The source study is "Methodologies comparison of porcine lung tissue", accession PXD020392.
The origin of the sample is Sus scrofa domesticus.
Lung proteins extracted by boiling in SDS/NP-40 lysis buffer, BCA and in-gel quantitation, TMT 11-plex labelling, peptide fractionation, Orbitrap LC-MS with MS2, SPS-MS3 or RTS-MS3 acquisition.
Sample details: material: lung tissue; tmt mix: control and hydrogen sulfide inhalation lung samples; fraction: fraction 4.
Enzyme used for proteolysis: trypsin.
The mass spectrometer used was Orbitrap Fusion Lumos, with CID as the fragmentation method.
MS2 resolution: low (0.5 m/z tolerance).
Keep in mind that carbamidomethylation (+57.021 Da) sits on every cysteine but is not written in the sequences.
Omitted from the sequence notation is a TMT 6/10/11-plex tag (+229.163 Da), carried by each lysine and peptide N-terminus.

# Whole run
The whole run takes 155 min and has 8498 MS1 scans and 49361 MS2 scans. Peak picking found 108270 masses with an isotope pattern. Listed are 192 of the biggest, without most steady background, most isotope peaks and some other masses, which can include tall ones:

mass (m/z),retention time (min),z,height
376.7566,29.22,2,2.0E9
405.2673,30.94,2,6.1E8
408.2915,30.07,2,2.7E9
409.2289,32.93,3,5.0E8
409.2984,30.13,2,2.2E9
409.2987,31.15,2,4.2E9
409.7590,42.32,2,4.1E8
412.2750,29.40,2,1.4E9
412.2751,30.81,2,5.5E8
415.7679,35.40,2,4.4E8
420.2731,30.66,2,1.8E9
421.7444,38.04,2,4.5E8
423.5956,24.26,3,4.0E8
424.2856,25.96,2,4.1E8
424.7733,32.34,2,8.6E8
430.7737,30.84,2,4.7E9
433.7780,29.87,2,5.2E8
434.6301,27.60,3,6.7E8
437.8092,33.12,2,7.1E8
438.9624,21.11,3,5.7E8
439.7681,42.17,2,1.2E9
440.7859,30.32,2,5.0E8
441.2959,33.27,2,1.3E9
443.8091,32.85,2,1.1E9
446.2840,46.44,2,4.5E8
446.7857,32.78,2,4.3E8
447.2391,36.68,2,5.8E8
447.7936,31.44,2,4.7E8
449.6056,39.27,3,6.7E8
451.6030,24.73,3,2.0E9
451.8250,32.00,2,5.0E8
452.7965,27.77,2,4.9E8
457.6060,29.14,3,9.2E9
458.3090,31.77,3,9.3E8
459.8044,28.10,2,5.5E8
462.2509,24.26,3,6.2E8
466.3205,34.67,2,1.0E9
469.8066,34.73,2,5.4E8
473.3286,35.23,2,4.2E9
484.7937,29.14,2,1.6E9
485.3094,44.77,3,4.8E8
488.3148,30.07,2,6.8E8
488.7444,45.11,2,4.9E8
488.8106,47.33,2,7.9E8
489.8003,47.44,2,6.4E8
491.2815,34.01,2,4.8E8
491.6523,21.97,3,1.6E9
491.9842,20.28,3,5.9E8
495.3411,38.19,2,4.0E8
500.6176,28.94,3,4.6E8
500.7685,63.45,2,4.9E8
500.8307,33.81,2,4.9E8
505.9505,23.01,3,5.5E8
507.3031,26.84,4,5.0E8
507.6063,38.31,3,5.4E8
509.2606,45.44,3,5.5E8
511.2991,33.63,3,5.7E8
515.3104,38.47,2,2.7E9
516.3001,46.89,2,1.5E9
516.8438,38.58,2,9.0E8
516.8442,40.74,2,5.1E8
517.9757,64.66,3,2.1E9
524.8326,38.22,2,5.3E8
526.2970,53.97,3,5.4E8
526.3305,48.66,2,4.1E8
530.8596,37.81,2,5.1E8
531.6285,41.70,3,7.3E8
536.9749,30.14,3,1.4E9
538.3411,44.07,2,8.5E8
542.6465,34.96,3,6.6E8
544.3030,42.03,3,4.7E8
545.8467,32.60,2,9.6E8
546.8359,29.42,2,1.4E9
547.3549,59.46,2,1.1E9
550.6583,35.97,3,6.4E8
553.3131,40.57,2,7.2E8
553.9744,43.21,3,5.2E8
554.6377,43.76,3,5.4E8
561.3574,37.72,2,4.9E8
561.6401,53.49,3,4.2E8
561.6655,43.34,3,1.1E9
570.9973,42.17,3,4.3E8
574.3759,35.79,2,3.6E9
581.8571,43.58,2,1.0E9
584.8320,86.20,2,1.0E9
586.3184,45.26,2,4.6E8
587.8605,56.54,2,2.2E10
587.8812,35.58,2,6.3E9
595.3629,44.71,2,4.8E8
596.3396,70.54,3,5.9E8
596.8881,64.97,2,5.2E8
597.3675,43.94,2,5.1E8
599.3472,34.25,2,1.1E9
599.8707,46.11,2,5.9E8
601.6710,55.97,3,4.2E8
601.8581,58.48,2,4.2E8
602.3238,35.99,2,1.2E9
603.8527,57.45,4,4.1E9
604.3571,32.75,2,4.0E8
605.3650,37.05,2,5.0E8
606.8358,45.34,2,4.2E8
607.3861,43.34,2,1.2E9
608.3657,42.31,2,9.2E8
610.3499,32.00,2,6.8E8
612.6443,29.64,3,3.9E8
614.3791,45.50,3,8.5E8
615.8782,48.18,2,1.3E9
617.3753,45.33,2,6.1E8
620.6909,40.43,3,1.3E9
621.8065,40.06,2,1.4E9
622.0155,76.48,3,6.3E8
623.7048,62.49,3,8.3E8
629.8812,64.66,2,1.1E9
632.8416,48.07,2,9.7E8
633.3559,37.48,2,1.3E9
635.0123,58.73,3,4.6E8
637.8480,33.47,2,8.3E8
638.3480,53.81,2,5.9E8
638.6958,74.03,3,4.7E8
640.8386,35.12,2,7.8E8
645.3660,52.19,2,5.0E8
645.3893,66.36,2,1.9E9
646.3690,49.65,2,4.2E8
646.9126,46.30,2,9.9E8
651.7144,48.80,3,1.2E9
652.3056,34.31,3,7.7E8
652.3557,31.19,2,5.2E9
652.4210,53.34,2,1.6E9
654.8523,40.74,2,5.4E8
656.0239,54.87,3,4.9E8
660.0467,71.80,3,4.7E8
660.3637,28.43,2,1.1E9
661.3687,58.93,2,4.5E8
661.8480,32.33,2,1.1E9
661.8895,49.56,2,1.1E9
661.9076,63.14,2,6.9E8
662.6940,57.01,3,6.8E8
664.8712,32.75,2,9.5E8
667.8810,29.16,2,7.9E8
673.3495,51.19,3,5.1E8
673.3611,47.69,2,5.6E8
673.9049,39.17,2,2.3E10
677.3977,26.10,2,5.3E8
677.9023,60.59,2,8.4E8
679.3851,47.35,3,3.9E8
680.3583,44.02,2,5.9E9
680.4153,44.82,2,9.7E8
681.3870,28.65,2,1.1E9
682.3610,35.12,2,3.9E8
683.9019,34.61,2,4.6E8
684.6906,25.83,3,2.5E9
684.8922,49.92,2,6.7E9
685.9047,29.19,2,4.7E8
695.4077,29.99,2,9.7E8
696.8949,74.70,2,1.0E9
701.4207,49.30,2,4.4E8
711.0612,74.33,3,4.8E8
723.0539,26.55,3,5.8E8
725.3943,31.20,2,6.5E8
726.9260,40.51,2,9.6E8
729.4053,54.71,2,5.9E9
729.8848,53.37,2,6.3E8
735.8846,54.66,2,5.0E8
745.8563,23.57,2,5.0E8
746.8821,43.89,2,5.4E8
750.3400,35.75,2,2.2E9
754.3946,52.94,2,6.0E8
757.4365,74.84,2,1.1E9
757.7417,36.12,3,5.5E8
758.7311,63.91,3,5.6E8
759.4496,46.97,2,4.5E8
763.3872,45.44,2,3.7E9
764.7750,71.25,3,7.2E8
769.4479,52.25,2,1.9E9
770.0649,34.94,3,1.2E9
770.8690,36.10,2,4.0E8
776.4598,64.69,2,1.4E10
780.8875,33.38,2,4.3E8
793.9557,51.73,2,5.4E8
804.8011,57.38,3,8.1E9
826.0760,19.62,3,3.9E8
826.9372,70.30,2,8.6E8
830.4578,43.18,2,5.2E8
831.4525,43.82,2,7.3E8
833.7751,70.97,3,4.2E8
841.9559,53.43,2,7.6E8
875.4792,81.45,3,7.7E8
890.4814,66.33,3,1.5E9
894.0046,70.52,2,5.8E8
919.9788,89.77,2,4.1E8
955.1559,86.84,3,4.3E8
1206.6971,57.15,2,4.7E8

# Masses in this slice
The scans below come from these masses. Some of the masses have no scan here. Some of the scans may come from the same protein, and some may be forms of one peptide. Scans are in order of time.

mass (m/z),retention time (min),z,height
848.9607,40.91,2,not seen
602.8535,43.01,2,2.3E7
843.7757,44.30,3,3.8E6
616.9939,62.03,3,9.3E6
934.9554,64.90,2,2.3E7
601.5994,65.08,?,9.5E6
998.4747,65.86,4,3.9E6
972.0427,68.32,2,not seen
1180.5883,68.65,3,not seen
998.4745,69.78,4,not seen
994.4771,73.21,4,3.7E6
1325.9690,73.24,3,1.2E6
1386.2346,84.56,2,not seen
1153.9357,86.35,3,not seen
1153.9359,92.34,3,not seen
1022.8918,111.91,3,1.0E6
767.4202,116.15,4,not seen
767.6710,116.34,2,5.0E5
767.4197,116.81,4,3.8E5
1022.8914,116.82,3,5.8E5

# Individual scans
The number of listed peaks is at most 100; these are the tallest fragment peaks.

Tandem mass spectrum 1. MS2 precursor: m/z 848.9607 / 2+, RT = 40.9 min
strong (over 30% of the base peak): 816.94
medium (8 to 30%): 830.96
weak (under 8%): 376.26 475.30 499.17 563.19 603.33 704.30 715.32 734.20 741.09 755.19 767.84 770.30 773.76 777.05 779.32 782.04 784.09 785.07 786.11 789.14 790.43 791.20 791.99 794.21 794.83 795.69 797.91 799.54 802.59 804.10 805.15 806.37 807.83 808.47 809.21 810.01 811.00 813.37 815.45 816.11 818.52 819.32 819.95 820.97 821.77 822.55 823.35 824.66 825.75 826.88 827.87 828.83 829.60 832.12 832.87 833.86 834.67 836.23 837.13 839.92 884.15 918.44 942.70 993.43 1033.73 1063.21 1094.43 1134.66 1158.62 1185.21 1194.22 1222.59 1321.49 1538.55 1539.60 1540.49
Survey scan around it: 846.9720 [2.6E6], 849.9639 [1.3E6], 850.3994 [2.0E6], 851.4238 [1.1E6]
ID: AM(ox)DTDTLTQVK
Confidence: high
Source protein: Plexin-D1 (PLXND1, A0A8D1BFT2)
Fragment assignments: 376.26 (y1), 563.19 (b3), 779.32 (b5), 799.54 (y5-H2O), 839.92 (precursor-H2O 2+), 918.44 (y6), 1134.66 (y8)

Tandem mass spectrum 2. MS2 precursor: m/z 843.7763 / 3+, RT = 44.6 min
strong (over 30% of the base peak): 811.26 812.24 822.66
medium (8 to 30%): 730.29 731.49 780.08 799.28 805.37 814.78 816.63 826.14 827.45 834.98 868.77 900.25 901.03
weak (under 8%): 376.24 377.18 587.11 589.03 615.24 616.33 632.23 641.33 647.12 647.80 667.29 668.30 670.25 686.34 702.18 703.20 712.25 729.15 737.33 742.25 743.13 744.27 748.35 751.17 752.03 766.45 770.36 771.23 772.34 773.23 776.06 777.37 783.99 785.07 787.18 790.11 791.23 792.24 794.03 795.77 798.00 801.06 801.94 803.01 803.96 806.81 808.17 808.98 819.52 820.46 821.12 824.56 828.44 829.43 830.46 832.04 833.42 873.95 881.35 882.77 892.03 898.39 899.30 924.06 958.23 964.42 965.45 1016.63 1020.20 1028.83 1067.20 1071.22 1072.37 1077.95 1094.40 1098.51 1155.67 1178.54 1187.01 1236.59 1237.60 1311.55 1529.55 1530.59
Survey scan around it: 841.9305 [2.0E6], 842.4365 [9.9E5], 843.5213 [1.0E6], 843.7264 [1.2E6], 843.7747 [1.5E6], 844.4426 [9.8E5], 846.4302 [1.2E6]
ID: LGQSDPAPLQHQM(ox)DVYQK
Confidence: very high
Source protein: Transketolase (TKT, A0A8D2BKD7)
Fragment assignments: 376.24 (y1), 615.24 (b4), 667.29 (y3), 668.30 (y3 iso1), 730.29 (b5), 731.49 (b5 iso1), 766.45 (y4), 816.63 (y11 2+), 827.45 (b6), 828.44 (b6 iso1), 898.39 (b7), 899.30 (b7 iso1), 900.25 (y13 2+), 1236.59 (b10), 1237.60 (b10 iso1)

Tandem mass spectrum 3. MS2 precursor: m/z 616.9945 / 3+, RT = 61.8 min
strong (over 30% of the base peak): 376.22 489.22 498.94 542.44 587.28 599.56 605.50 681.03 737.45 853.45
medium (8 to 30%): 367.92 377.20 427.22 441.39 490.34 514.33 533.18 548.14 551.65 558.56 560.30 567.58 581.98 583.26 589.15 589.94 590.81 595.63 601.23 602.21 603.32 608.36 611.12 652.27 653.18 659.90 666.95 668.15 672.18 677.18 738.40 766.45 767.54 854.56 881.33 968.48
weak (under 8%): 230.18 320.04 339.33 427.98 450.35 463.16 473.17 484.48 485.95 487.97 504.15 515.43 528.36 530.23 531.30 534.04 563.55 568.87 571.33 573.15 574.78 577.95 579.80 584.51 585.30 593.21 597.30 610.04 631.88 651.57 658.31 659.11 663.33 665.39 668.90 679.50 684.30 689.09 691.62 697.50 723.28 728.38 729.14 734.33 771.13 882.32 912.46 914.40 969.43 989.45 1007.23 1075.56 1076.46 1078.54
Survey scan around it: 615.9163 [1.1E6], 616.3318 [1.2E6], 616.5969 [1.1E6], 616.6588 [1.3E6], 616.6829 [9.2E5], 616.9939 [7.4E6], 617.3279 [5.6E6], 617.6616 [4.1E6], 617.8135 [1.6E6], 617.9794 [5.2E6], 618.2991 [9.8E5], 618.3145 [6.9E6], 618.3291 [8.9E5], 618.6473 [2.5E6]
ID: FHYGFN(deam)SNYLK
Confidence: very high
Source protein: Epoxide hydrolase 1 (EPHX1, P79381)
Fragment assignments: 367.92 (b4 2+), 376.22 (y1), 427.22 (y5 2+), 441.39 (b5 2+), 489.22 (y2), 490.34 (y2 iso1), 498.94 (b6 2+), 514.33 (b2), 515.43 (b2 iso1), 533.18 (b7-H2O 2+), 542.44 (b7 2+), 558.56 (y7 2+), 587.28 (y8 2+), 599.56 (b8 2+), 611.12 (precursor-H2O 3+), 652.27 (y3), 653.18 (y3 iso1), 677.18 (b3), 681.03 (b9 2+), 734.33 (b4), 766.45 (y4), 767.54 (y4 iso1), 853.45 (y5), 854.56 (y5 iso1), 881.33 (b5), 882.32 (b5 iso1), 968.48 (y6), 969.43 (y6 iso1)

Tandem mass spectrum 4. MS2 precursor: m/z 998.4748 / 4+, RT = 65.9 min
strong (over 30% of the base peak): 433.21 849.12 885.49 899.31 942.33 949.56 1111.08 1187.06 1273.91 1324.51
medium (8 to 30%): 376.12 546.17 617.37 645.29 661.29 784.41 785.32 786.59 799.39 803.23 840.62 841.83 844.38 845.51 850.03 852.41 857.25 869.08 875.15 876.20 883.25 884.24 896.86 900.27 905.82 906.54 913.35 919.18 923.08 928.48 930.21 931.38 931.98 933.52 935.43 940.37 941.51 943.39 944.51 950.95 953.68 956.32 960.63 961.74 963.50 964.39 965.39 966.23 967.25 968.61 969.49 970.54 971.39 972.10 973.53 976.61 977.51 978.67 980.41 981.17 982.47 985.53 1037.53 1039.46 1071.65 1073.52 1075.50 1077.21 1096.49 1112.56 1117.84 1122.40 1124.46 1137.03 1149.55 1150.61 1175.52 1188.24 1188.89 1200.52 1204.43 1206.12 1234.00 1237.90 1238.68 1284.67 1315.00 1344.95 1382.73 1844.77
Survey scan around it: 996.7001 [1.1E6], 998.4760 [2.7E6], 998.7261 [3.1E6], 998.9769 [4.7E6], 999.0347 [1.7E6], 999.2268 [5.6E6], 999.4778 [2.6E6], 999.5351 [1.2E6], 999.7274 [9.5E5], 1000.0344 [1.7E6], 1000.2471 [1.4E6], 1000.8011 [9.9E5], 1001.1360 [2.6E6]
ID: GADHTATPAADGEDEEMM(ox)ATEVATPATAELTDLGK
Confidence: moderate
Close rivals: GADHTATPAADGEDEEM(ox)MATEVATPATAELTDLGK, very low
Source protein: Exportin-5 (A0A8D1AZF2)
Fragment assignments (best match): 376.12 (y1), 433.21 (y2), 661.29 (y4), 899.31 (b16 2+), 980.41 (b8), 1073.52 (b19 2+), 1075.50 (y8), 1122.40 (b10), 1188.89 (b21 2+), 1273.91 (b23 2+), 1284.67 (y22 2+), 1324.51 (b24 2+), 1344.95 (y11)

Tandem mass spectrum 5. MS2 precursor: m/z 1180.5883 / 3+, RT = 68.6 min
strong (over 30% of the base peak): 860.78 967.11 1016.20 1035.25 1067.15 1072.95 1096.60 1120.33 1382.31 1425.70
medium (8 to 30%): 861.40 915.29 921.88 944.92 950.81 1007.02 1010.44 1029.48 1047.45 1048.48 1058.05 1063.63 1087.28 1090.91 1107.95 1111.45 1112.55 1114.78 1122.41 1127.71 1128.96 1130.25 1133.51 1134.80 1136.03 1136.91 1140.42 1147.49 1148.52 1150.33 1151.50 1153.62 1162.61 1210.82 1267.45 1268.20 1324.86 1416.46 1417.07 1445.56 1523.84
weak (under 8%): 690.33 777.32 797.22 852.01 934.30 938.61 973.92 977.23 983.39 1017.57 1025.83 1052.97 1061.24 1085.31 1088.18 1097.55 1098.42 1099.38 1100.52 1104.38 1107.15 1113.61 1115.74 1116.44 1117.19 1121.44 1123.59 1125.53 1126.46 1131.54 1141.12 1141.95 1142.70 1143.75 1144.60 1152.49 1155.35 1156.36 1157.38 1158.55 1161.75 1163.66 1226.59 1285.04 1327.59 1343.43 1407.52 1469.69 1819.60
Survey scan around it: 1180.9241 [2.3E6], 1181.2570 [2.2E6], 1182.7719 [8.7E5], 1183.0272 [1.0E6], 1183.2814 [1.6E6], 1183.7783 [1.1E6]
ID: ESGYMHIQSTKPDTVGCALNDSPVGLAAY
Confidence: high
Source protein: Epoxide hydrolase 1 (EPHX1, P79381)
Fragment assignments: 690.33 (y7), 777.32 (y8), 860.78 (b11 2+), 915.29 (y24 3+), 934.30 (b6), 967.11 (b13 2+), 1016.20 (b24 3+), 1017.57 (b14 2+), 1035.25 (b25 3+), 1047.45 (b7), 1058.05 (b15-H2O 2+), 1067.15 (b15 2+), 1072.95 (b26 3+), 1096.60 (b27 3+), 1120.33 (b28 3+), 1267.45 (b19 2+), 1324.86 (b20 2+), 1382.31 (b21 2+), 1407.52 (y14), 1425.70 (b22 2+), 1523.84 (b24 2+)

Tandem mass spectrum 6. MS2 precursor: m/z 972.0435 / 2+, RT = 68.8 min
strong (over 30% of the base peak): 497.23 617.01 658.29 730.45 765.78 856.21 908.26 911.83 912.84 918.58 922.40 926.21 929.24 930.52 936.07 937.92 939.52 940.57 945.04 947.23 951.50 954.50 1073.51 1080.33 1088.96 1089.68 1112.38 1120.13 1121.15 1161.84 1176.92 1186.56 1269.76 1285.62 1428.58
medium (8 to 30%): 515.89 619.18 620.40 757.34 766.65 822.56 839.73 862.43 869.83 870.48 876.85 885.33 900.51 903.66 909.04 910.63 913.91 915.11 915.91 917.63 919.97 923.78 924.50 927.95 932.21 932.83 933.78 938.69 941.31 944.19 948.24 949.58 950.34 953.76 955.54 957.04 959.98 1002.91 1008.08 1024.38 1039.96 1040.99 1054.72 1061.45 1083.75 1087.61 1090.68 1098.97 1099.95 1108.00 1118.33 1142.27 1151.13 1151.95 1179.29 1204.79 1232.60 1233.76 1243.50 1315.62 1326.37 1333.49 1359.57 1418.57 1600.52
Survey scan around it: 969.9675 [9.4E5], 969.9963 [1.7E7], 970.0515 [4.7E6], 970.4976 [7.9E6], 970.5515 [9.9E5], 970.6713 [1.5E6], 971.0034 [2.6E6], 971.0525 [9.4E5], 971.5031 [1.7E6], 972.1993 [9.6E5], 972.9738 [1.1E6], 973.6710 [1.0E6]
ID: LAEDVVTFQTLPPQR
Confidence: high
Source protein: Exportin-5 (A0A8D1AZF2)
Fragment assignments: 497.23 (y4), 658.29 (b4), 757.34 (b5), 856.21 (b6), 1087.61 (y9), 1186.56 (y10), 1232.60 (b9), 1285.62 (y11), 1315.62 (b10-H2O), 1333.49 (b10)

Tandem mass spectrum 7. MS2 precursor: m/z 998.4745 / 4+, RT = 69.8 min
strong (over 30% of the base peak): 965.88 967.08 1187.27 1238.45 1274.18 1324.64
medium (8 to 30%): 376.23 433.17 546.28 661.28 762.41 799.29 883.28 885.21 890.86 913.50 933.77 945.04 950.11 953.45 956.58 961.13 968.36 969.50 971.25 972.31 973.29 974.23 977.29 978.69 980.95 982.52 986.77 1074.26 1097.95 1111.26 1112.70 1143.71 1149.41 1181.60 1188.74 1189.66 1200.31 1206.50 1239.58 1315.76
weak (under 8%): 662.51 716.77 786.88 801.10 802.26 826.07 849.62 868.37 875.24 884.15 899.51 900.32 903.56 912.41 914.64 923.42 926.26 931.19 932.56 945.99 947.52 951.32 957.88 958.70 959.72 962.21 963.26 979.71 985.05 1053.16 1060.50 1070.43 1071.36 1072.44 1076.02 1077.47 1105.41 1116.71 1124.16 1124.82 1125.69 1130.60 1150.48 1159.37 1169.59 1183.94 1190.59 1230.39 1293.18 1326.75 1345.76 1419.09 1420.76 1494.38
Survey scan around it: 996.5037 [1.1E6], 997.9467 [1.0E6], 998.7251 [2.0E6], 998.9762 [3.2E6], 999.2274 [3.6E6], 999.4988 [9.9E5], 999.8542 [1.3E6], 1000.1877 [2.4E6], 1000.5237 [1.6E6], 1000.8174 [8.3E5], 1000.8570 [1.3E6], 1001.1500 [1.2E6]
ID: GADHTATPAADGEDEEM(ox)MATEVATPATAELTDLGK
Confidence: high
Close rivals: GADHTATPAADGEDEEMM(ox)ATEVATPATAELTDLGK, very low
Source protein: Exportin-5 (A0A8D1AZF2)
Fragment assignments (best match): 376.23 (y1), 433.17 (y2), 546.28 (y3), 661.28 (y4), 762.41 (y5), 883.28 (b7), 884.15 (b7 iso1), 950.11 (y17-H2O 2+), 1097.95 (y19 2+), 1124.16 (b20 2+), 1188.74 (b21 2+), 1238.45 (b22 2+), 1326.75 (y11-H2O)

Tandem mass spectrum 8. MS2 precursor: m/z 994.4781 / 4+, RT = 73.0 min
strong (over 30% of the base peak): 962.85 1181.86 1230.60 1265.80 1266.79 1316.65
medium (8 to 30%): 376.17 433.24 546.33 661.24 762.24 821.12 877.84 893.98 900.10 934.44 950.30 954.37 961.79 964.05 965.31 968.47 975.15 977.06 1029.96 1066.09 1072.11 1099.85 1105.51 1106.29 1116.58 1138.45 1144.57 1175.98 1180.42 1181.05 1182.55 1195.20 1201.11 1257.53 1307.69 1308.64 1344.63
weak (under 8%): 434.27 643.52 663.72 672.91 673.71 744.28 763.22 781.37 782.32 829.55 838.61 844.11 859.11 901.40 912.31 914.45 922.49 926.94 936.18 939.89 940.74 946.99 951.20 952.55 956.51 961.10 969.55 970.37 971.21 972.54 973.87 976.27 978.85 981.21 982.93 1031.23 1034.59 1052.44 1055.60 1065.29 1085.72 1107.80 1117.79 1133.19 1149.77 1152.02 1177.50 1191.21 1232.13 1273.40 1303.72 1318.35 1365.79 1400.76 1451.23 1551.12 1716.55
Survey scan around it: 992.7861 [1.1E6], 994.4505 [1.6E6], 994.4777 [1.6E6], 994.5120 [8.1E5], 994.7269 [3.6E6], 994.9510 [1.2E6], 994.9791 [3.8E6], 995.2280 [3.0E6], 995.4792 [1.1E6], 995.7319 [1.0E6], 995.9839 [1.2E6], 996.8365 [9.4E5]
Relative to scan 7, the neutral mass is about 15.99 Da lighter. Recurring here: that scan's y1, y2, y3, y4 and y5. Shifted by that mass, divided by the ion's charge: scan 7's b21 2+ to 1180.42.
ID: GADHTATPAADGEDEEMMATEVATPATAELTDLGK
Confidence: high
Source protein: Exportin-5 (A0A8D1AZF2)
Fragment assignments: 376.17 (y1), 433.24 (y2), 434.27 (y2 iso1), 546.33 (y3), 661.24 (y4), 672.91 (y11 2+), 744.28 (y5-H2O), 762.24 (y5), 1029.96 (b18 2+), 1065.29 (b19 2+), 1180.42 (b21 2+), 1265.80 (b23 2+), 1344.63 (y11)

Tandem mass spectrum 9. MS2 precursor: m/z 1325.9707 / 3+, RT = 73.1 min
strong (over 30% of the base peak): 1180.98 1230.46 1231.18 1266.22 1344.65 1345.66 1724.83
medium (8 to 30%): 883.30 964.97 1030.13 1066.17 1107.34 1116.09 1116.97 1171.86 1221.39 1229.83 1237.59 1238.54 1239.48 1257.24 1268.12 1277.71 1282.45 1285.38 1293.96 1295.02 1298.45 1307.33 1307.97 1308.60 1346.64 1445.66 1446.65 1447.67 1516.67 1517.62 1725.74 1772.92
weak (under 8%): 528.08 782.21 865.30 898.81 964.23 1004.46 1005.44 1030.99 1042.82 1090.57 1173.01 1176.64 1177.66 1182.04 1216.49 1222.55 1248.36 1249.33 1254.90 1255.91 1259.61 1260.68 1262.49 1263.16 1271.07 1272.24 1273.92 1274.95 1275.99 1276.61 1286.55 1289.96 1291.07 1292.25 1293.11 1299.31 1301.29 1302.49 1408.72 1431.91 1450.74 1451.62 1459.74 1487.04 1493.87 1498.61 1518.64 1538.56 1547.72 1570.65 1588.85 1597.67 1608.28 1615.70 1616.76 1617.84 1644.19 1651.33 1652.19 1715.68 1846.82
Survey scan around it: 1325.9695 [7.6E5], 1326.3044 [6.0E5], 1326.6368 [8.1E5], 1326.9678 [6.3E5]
ID: GADHTATPAADGEDEEMMATEVATPATAELTDLGK at M+1
Confidence: very high
Source protein: Exportin-5 (A0A8D1AZF2)
Fragment assignments: 782.21 (b6), 865.30 (b7-H2O), 883.30 (b7), 1004.46 (y7), 1030.13 (b18 2+), 1116.09 (b20 2+), 1176.64 (y9), 1180.98 (b21 2+), 1229.83 (b22 2+), 1237.59 (b11), 1238.54 (b11 iso1), 1344.65 (y11), 1345.66 (y11 iso1), 1445.66 (y12), 1446.65 (y12 iso1), 1450.74 (b27 2+), 1516.67 (y13), 1517.62 (y13 iso1), 1538.56 (b14), 1615.70 (y14), 1616.76 (y14 iso1)

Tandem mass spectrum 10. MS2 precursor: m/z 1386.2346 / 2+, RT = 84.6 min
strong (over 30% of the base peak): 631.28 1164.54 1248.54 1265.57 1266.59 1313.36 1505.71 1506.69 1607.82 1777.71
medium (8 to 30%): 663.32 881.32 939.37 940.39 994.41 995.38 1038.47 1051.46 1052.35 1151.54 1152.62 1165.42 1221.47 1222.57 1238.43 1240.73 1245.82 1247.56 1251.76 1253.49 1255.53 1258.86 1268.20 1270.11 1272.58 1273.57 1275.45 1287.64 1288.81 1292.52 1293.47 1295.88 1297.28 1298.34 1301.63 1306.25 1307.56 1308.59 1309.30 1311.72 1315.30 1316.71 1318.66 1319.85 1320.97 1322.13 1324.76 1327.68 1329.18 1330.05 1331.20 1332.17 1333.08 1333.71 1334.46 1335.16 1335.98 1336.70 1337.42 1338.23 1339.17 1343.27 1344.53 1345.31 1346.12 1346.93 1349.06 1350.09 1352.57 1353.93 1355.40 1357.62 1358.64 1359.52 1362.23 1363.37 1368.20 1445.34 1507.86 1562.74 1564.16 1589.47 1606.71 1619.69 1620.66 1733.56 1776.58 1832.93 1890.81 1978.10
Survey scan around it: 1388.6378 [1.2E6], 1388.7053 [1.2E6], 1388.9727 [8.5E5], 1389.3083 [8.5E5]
ID: DGNDYSLGLTPTGVLVFEGETK at M+1
Confidence: very high
Source protein: Band 4.1-like protein 5 (EPB41L5, A0A8D2C345)
Fragment assignments: 631.28 (b4), 663.32 (y4), 881.32 (b6), 939.37 (y6), 940.39 (y6 iso1), 994.41 (b7), 995.38 (b7 iso1), 1038.47 (y7), 1051.46 (b8), 1151.54 (y8), 1152.62 (y8 iso1), 1164.54 (b9), 1165.42 (b9 iso1), 1247.56 (b10-H2O), 1248.54 (b10-NH3), 1265.57 (b10), 1307.56 (y10), 1344.53 (b11-H2O), 1505.71 (y12), 1606.71 (y13), 1619.69 (b14), 1620.66 (b14 iso1)

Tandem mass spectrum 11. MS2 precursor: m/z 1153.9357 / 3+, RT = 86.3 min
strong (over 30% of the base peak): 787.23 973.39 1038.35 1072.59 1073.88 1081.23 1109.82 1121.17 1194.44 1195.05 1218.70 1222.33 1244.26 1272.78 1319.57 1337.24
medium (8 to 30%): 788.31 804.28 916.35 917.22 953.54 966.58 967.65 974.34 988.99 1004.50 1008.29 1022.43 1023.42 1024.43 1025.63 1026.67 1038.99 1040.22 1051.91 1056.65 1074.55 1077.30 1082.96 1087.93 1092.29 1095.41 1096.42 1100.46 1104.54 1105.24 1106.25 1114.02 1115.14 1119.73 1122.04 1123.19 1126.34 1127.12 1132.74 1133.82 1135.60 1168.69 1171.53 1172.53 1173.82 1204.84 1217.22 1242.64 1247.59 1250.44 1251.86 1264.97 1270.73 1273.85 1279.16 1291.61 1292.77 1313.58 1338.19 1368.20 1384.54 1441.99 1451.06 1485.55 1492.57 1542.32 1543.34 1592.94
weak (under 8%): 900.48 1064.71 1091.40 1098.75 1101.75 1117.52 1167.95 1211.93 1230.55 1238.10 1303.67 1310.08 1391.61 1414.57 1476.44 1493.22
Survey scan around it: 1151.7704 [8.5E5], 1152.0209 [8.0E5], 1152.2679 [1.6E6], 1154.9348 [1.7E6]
ID: ILTVEDHYYEGGLGEAVAAAVVGEPDVTVTR
Confidence: very high
Source protein: Transketolase (TKT, A0A8D2BKD7)
Fragment assignments: 787.23 (y7), 788.31 (y7 iso1), 900.48 (b6), 916.35 (y8), 917.22 (y8 iso1), 953.54 (b15 2+), 973.39 (y9), 974.34 (y9 iso1), 988.99 (b16 2+), 1038.35 (b17 2+), 1072.59 (y10), 1073.88 (b18 2+), 1109.82 (b19 2+), 1171.53 (y11), 1172.53 (y11 iso1), 1195.05 (b21 2+), 1211.93 (y24 2+), 1242.64 (y12), 1244.26 (b22 2+), 1272.78 (b23 2+), 1313.58 (y13), 1337.24 (b24 2+), 1384.54 (y14), 1492.57 (b10 or b27 2+), 1592.94 (b29 2+)

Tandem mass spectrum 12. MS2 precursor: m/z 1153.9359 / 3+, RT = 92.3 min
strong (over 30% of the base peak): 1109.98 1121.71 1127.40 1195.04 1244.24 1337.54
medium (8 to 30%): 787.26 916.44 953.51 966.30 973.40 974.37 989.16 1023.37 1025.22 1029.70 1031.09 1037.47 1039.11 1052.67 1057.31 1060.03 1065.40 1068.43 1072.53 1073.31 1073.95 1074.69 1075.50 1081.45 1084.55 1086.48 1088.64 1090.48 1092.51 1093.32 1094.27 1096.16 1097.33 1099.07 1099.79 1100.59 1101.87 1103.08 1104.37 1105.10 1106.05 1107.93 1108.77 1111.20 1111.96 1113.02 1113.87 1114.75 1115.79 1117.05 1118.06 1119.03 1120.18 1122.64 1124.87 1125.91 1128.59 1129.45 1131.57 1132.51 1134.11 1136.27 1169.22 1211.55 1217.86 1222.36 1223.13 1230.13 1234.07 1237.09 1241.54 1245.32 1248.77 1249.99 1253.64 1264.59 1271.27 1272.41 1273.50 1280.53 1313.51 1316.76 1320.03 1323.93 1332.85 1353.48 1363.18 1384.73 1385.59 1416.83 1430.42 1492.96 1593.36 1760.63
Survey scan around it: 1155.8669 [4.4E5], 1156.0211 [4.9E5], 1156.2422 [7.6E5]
Same precursor as scan 11, but 6 min later. Recurring here: that scan's b22 2+, b24 2+, y7, y8, y9, y10, y13 and y14.
ID: ILTVEDHYYEGGLGEAVAAAVVGEPDVTVTR
Confidence: high
Source protein: Transketolase (TKT, A0A8D2BKD7)
Fragment assignments: 787.26 (y7), 916.44 (y8), 953.51 (b15 2+), 973.40 (y9), 974.37 (y9 iso1), 989.16 (b16 2+), 1037.47 (b7), 1072.53 (y10), 1073.95 (b18 2+), 1109.98 (b19 2+), 1121.71 (y23-H2O 2+), 1195.04 (b21 2+), 1244.24 (b22 2+), 1313.51 (y13), 1337.54 (b24 2+), 1384.73 (y14), 1385.59 (y14 iso1)

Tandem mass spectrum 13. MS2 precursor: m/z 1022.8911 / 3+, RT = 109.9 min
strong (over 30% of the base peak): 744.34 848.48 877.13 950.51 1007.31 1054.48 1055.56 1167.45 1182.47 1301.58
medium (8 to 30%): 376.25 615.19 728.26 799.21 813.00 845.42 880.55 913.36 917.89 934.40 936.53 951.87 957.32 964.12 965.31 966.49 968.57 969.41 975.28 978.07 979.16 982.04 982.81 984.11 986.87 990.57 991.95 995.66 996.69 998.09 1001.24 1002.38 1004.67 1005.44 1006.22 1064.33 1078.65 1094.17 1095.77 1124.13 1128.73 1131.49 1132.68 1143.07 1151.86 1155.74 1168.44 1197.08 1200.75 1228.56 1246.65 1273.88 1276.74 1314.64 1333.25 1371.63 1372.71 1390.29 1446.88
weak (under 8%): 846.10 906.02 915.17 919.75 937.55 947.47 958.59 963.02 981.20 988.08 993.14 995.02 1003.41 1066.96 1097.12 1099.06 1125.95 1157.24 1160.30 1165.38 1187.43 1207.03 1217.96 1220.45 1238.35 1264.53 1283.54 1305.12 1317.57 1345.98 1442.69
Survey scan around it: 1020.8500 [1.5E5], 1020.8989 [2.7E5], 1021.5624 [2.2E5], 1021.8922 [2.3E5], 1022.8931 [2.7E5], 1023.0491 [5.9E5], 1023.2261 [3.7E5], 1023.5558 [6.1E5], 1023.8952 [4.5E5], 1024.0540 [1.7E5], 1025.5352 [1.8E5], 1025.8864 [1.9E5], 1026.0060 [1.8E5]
ID: GHAAPILYSVWAEAGFLPEAELLNLR
Confidence: very high
Source protein: Transketolase (TKT, A0A8D2BKD7)
Fragment assignments: 813.00 (b13 2+ or y15-H2O 2+), 848.48 (b14 2+), 877.13 (b15 2+), 906.02 (y16-H2O 2+), 915.17 (y16 2+), 950.51 (b16 2+), 957.32 (y8), 998.09 (b17-H2O 2+), 1007.31 (b17 2+), 1054.48 (y9), 1155.74 (b20 2+), 1167.45 (y10), 1168.44 (y10 iso1), 1276.74 (b22 2+), 1314.64 (y11), 1333.25 (b23 2+), 1371.63 (y12), 1372.71 (y12 iso1), 1390.29 (b24 2+), 1442.69 (y13), 1446.88 (b25 2+)

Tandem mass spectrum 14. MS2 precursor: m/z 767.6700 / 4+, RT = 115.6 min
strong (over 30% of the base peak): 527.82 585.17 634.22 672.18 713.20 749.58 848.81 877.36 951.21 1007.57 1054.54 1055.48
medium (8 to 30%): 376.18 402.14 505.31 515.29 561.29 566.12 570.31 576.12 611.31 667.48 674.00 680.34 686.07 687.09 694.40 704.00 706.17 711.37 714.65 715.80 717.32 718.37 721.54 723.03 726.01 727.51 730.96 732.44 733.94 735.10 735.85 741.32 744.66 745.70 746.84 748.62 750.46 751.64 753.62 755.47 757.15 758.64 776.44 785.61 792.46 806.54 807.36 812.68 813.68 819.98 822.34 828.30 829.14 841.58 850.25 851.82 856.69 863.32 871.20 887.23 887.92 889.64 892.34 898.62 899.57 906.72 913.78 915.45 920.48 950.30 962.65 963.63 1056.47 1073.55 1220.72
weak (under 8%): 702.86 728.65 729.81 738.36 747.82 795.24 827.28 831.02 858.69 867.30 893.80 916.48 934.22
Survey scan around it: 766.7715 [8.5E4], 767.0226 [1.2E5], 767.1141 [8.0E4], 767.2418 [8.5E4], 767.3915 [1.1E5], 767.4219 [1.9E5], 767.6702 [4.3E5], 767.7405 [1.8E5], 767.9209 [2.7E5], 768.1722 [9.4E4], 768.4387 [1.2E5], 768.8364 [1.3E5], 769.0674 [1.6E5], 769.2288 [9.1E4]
ID: GHAAPILYSVWAEAGFLPEAELLNLR at M+1
Confidence: very high
Source protein: Transketolase (TKT, A0A8D2BKD7)
Fragment assignments: 402.14 (y3), 515.29 (y4), 527.82 (y9 2+), 566.12 (b4), 570.31 (b9 2+), 776.44 (b6), 828.30 (y7), 829.14 (y7 iso1), 848.81 (b14 2+), 877.36 (b15 2+), 1054.54 (y9)

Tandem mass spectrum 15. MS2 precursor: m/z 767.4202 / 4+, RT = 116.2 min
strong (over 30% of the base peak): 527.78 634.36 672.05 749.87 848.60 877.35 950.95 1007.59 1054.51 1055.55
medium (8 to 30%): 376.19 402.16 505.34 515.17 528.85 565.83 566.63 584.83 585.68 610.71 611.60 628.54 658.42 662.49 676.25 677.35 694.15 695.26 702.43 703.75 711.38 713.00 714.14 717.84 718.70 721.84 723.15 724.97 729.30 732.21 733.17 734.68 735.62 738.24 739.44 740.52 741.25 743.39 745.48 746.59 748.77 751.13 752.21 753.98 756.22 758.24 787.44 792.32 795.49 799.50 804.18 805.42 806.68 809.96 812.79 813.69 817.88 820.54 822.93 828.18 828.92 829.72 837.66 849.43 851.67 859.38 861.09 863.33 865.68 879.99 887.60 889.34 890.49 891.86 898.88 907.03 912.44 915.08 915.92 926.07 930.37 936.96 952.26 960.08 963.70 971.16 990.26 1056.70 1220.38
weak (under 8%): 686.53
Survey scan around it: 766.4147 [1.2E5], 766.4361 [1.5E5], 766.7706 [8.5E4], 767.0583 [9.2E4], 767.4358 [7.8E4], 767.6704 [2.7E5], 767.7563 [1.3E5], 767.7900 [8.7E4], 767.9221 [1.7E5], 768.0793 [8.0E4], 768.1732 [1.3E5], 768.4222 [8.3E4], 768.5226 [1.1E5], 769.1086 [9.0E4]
Same neutral mass as scan 13, at another charge, but 6 min later. Recurring here: that scan's b14 2+, b15 2+, b16 2+, y9 and y16 2+.
ID: GHAAPILYSVWAEAGFLPEAELLNLR
Confidence: very high
Source protein: Transketolase (TKT, A0A8D2BKD7)
Fragment assignments: 402.16 (y3), 527.78 (y9 2+), 628.54 (y5), 686.53 (y12 2+), 848.60 (b14 2+), 877.35 (b15 2+), 915.08 (y16 2+), 950.95 (b16 2+), 1054.51 (y9), 1220.38 (b21 2+)

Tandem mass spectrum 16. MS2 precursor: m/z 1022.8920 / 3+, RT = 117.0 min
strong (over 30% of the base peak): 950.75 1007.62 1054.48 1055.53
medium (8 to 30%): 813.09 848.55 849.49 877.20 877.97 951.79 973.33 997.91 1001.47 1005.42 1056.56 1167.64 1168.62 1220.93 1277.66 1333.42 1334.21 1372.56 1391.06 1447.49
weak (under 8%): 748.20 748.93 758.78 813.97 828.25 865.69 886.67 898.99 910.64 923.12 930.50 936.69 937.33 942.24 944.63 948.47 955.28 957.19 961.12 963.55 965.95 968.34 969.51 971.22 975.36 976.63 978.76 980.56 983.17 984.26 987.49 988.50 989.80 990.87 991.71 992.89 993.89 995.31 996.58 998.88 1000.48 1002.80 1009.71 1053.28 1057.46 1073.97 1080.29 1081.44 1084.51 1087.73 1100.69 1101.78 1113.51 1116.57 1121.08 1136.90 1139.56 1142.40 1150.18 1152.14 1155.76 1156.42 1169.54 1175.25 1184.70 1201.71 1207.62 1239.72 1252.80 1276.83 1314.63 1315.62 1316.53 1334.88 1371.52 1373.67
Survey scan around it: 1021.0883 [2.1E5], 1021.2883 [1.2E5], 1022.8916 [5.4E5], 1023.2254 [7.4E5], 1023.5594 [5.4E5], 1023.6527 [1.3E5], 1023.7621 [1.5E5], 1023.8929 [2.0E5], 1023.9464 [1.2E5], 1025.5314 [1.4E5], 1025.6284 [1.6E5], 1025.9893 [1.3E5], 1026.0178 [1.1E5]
The same neutral mass as scan 15, at another charge. Recurring here: that scan's b14 2+, b15 2+, b16 2+ and y9.
ID: GHAAPILYSVWAEAGFLPEAELLNLR
Confidence: very high
Source protein: Transketolase (TKT, A0A8D2BKD7)
Fragment assignments: 813.09 (b13 2+ or y15-H2O 2+), 848.55 (b14 2+), 877.20 (b15 2+), 950.75 (b16 2+), 1054.48 (y9), 1055.53 (b18 2+), 1139.56 (b9), 1167.64 (y10), 1168.62 (y10 iso1), 1277.66 (y23-H2O 2+), 1333.42 (b23 2+), 1391.06 (y25 2+)

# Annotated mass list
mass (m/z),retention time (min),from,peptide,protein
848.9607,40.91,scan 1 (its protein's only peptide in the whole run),AM(ox)DTDTLTQVK,PLXND1 (rests on one peptide)
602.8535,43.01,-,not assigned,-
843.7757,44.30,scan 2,LGQSDPAPLQHQM(ox)DVYQK,TKT
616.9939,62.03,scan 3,FHYGFN(deam)SNYLK,EPHX1
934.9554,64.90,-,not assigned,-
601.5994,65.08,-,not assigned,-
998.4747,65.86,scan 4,GADHTATPAADGEDEEMM(ox)ATEVATPATAELTDLGK (site uncertain),Exportin-5 (A0A8D1AZF2)
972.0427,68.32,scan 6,LAEDVVTFQTLPPQR,Exportin-5 (A0A8D1AZF2)
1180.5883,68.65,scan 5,ESGYMHIQSTKPDTVGCALNDSPVGLAAY,EPHX1
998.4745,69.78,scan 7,GADHTATPAADGEDEEM(ox)MATEVATPATAELTDLGK (site uncertain),Exportin-5 (A0A8D1AZF2)
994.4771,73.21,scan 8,GADHTATPAADGEDEEMMATEVATPATAELTDLGK,Exportin-5 (A0A8D1AZF2)
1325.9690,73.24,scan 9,GADHTATPAADGEDEEMMATEVATPATAELTDLGK at M+1,Exportin-5 (A0A8D1AZF2)
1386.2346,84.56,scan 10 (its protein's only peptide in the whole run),DGNDYSLGLTPTGVLVFEGETK at M+1,EPB41L5 (rests on one peptide)
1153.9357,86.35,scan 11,ILTVEDHYYEGGLGEAVAAAVVGEPDVTVTR,TKT
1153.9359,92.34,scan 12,ILTVEDHYYEGGLGEAVAAAVVGEPDVTVTR,TKT
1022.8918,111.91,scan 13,GHAAPILYSVWAEAGFLPEAELLNLR,TKT
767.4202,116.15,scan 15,GHAAPILYSVWAEAGFLPEAELLNLR,TKT
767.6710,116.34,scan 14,GHAAPILYSVWAEAGFLPEAELLNLR at M+1,TKT
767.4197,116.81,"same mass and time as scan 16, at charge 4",GHAAPILYSVWAEAGFLPEAELLNLR,TKT
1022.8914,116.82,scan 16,GHAAPILYSVWAEAGFLPEAELLNLR,TKT

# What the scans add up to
- Scans 2, 11, 12, 13, 14, 15 and 16: 3 peptides of Transketolase (TKT, A0A8D2BKD7). These scans cover residues 188-213, 299-316 and 668-698 of its 735 residues.
- Scans 3 and 5: 2 peptides of Epoxide hydrolase 1 (EPHX1, P79381). These scans cover residues 81-91 and 295-323 of its 454 residues.
- Scans 4, 6, 7, 8 and 9: 2 peptides of Exportin-5 (A0A8D1AZF2). These scans cover residues 160-174 and 977-1011 of its 1219 residues.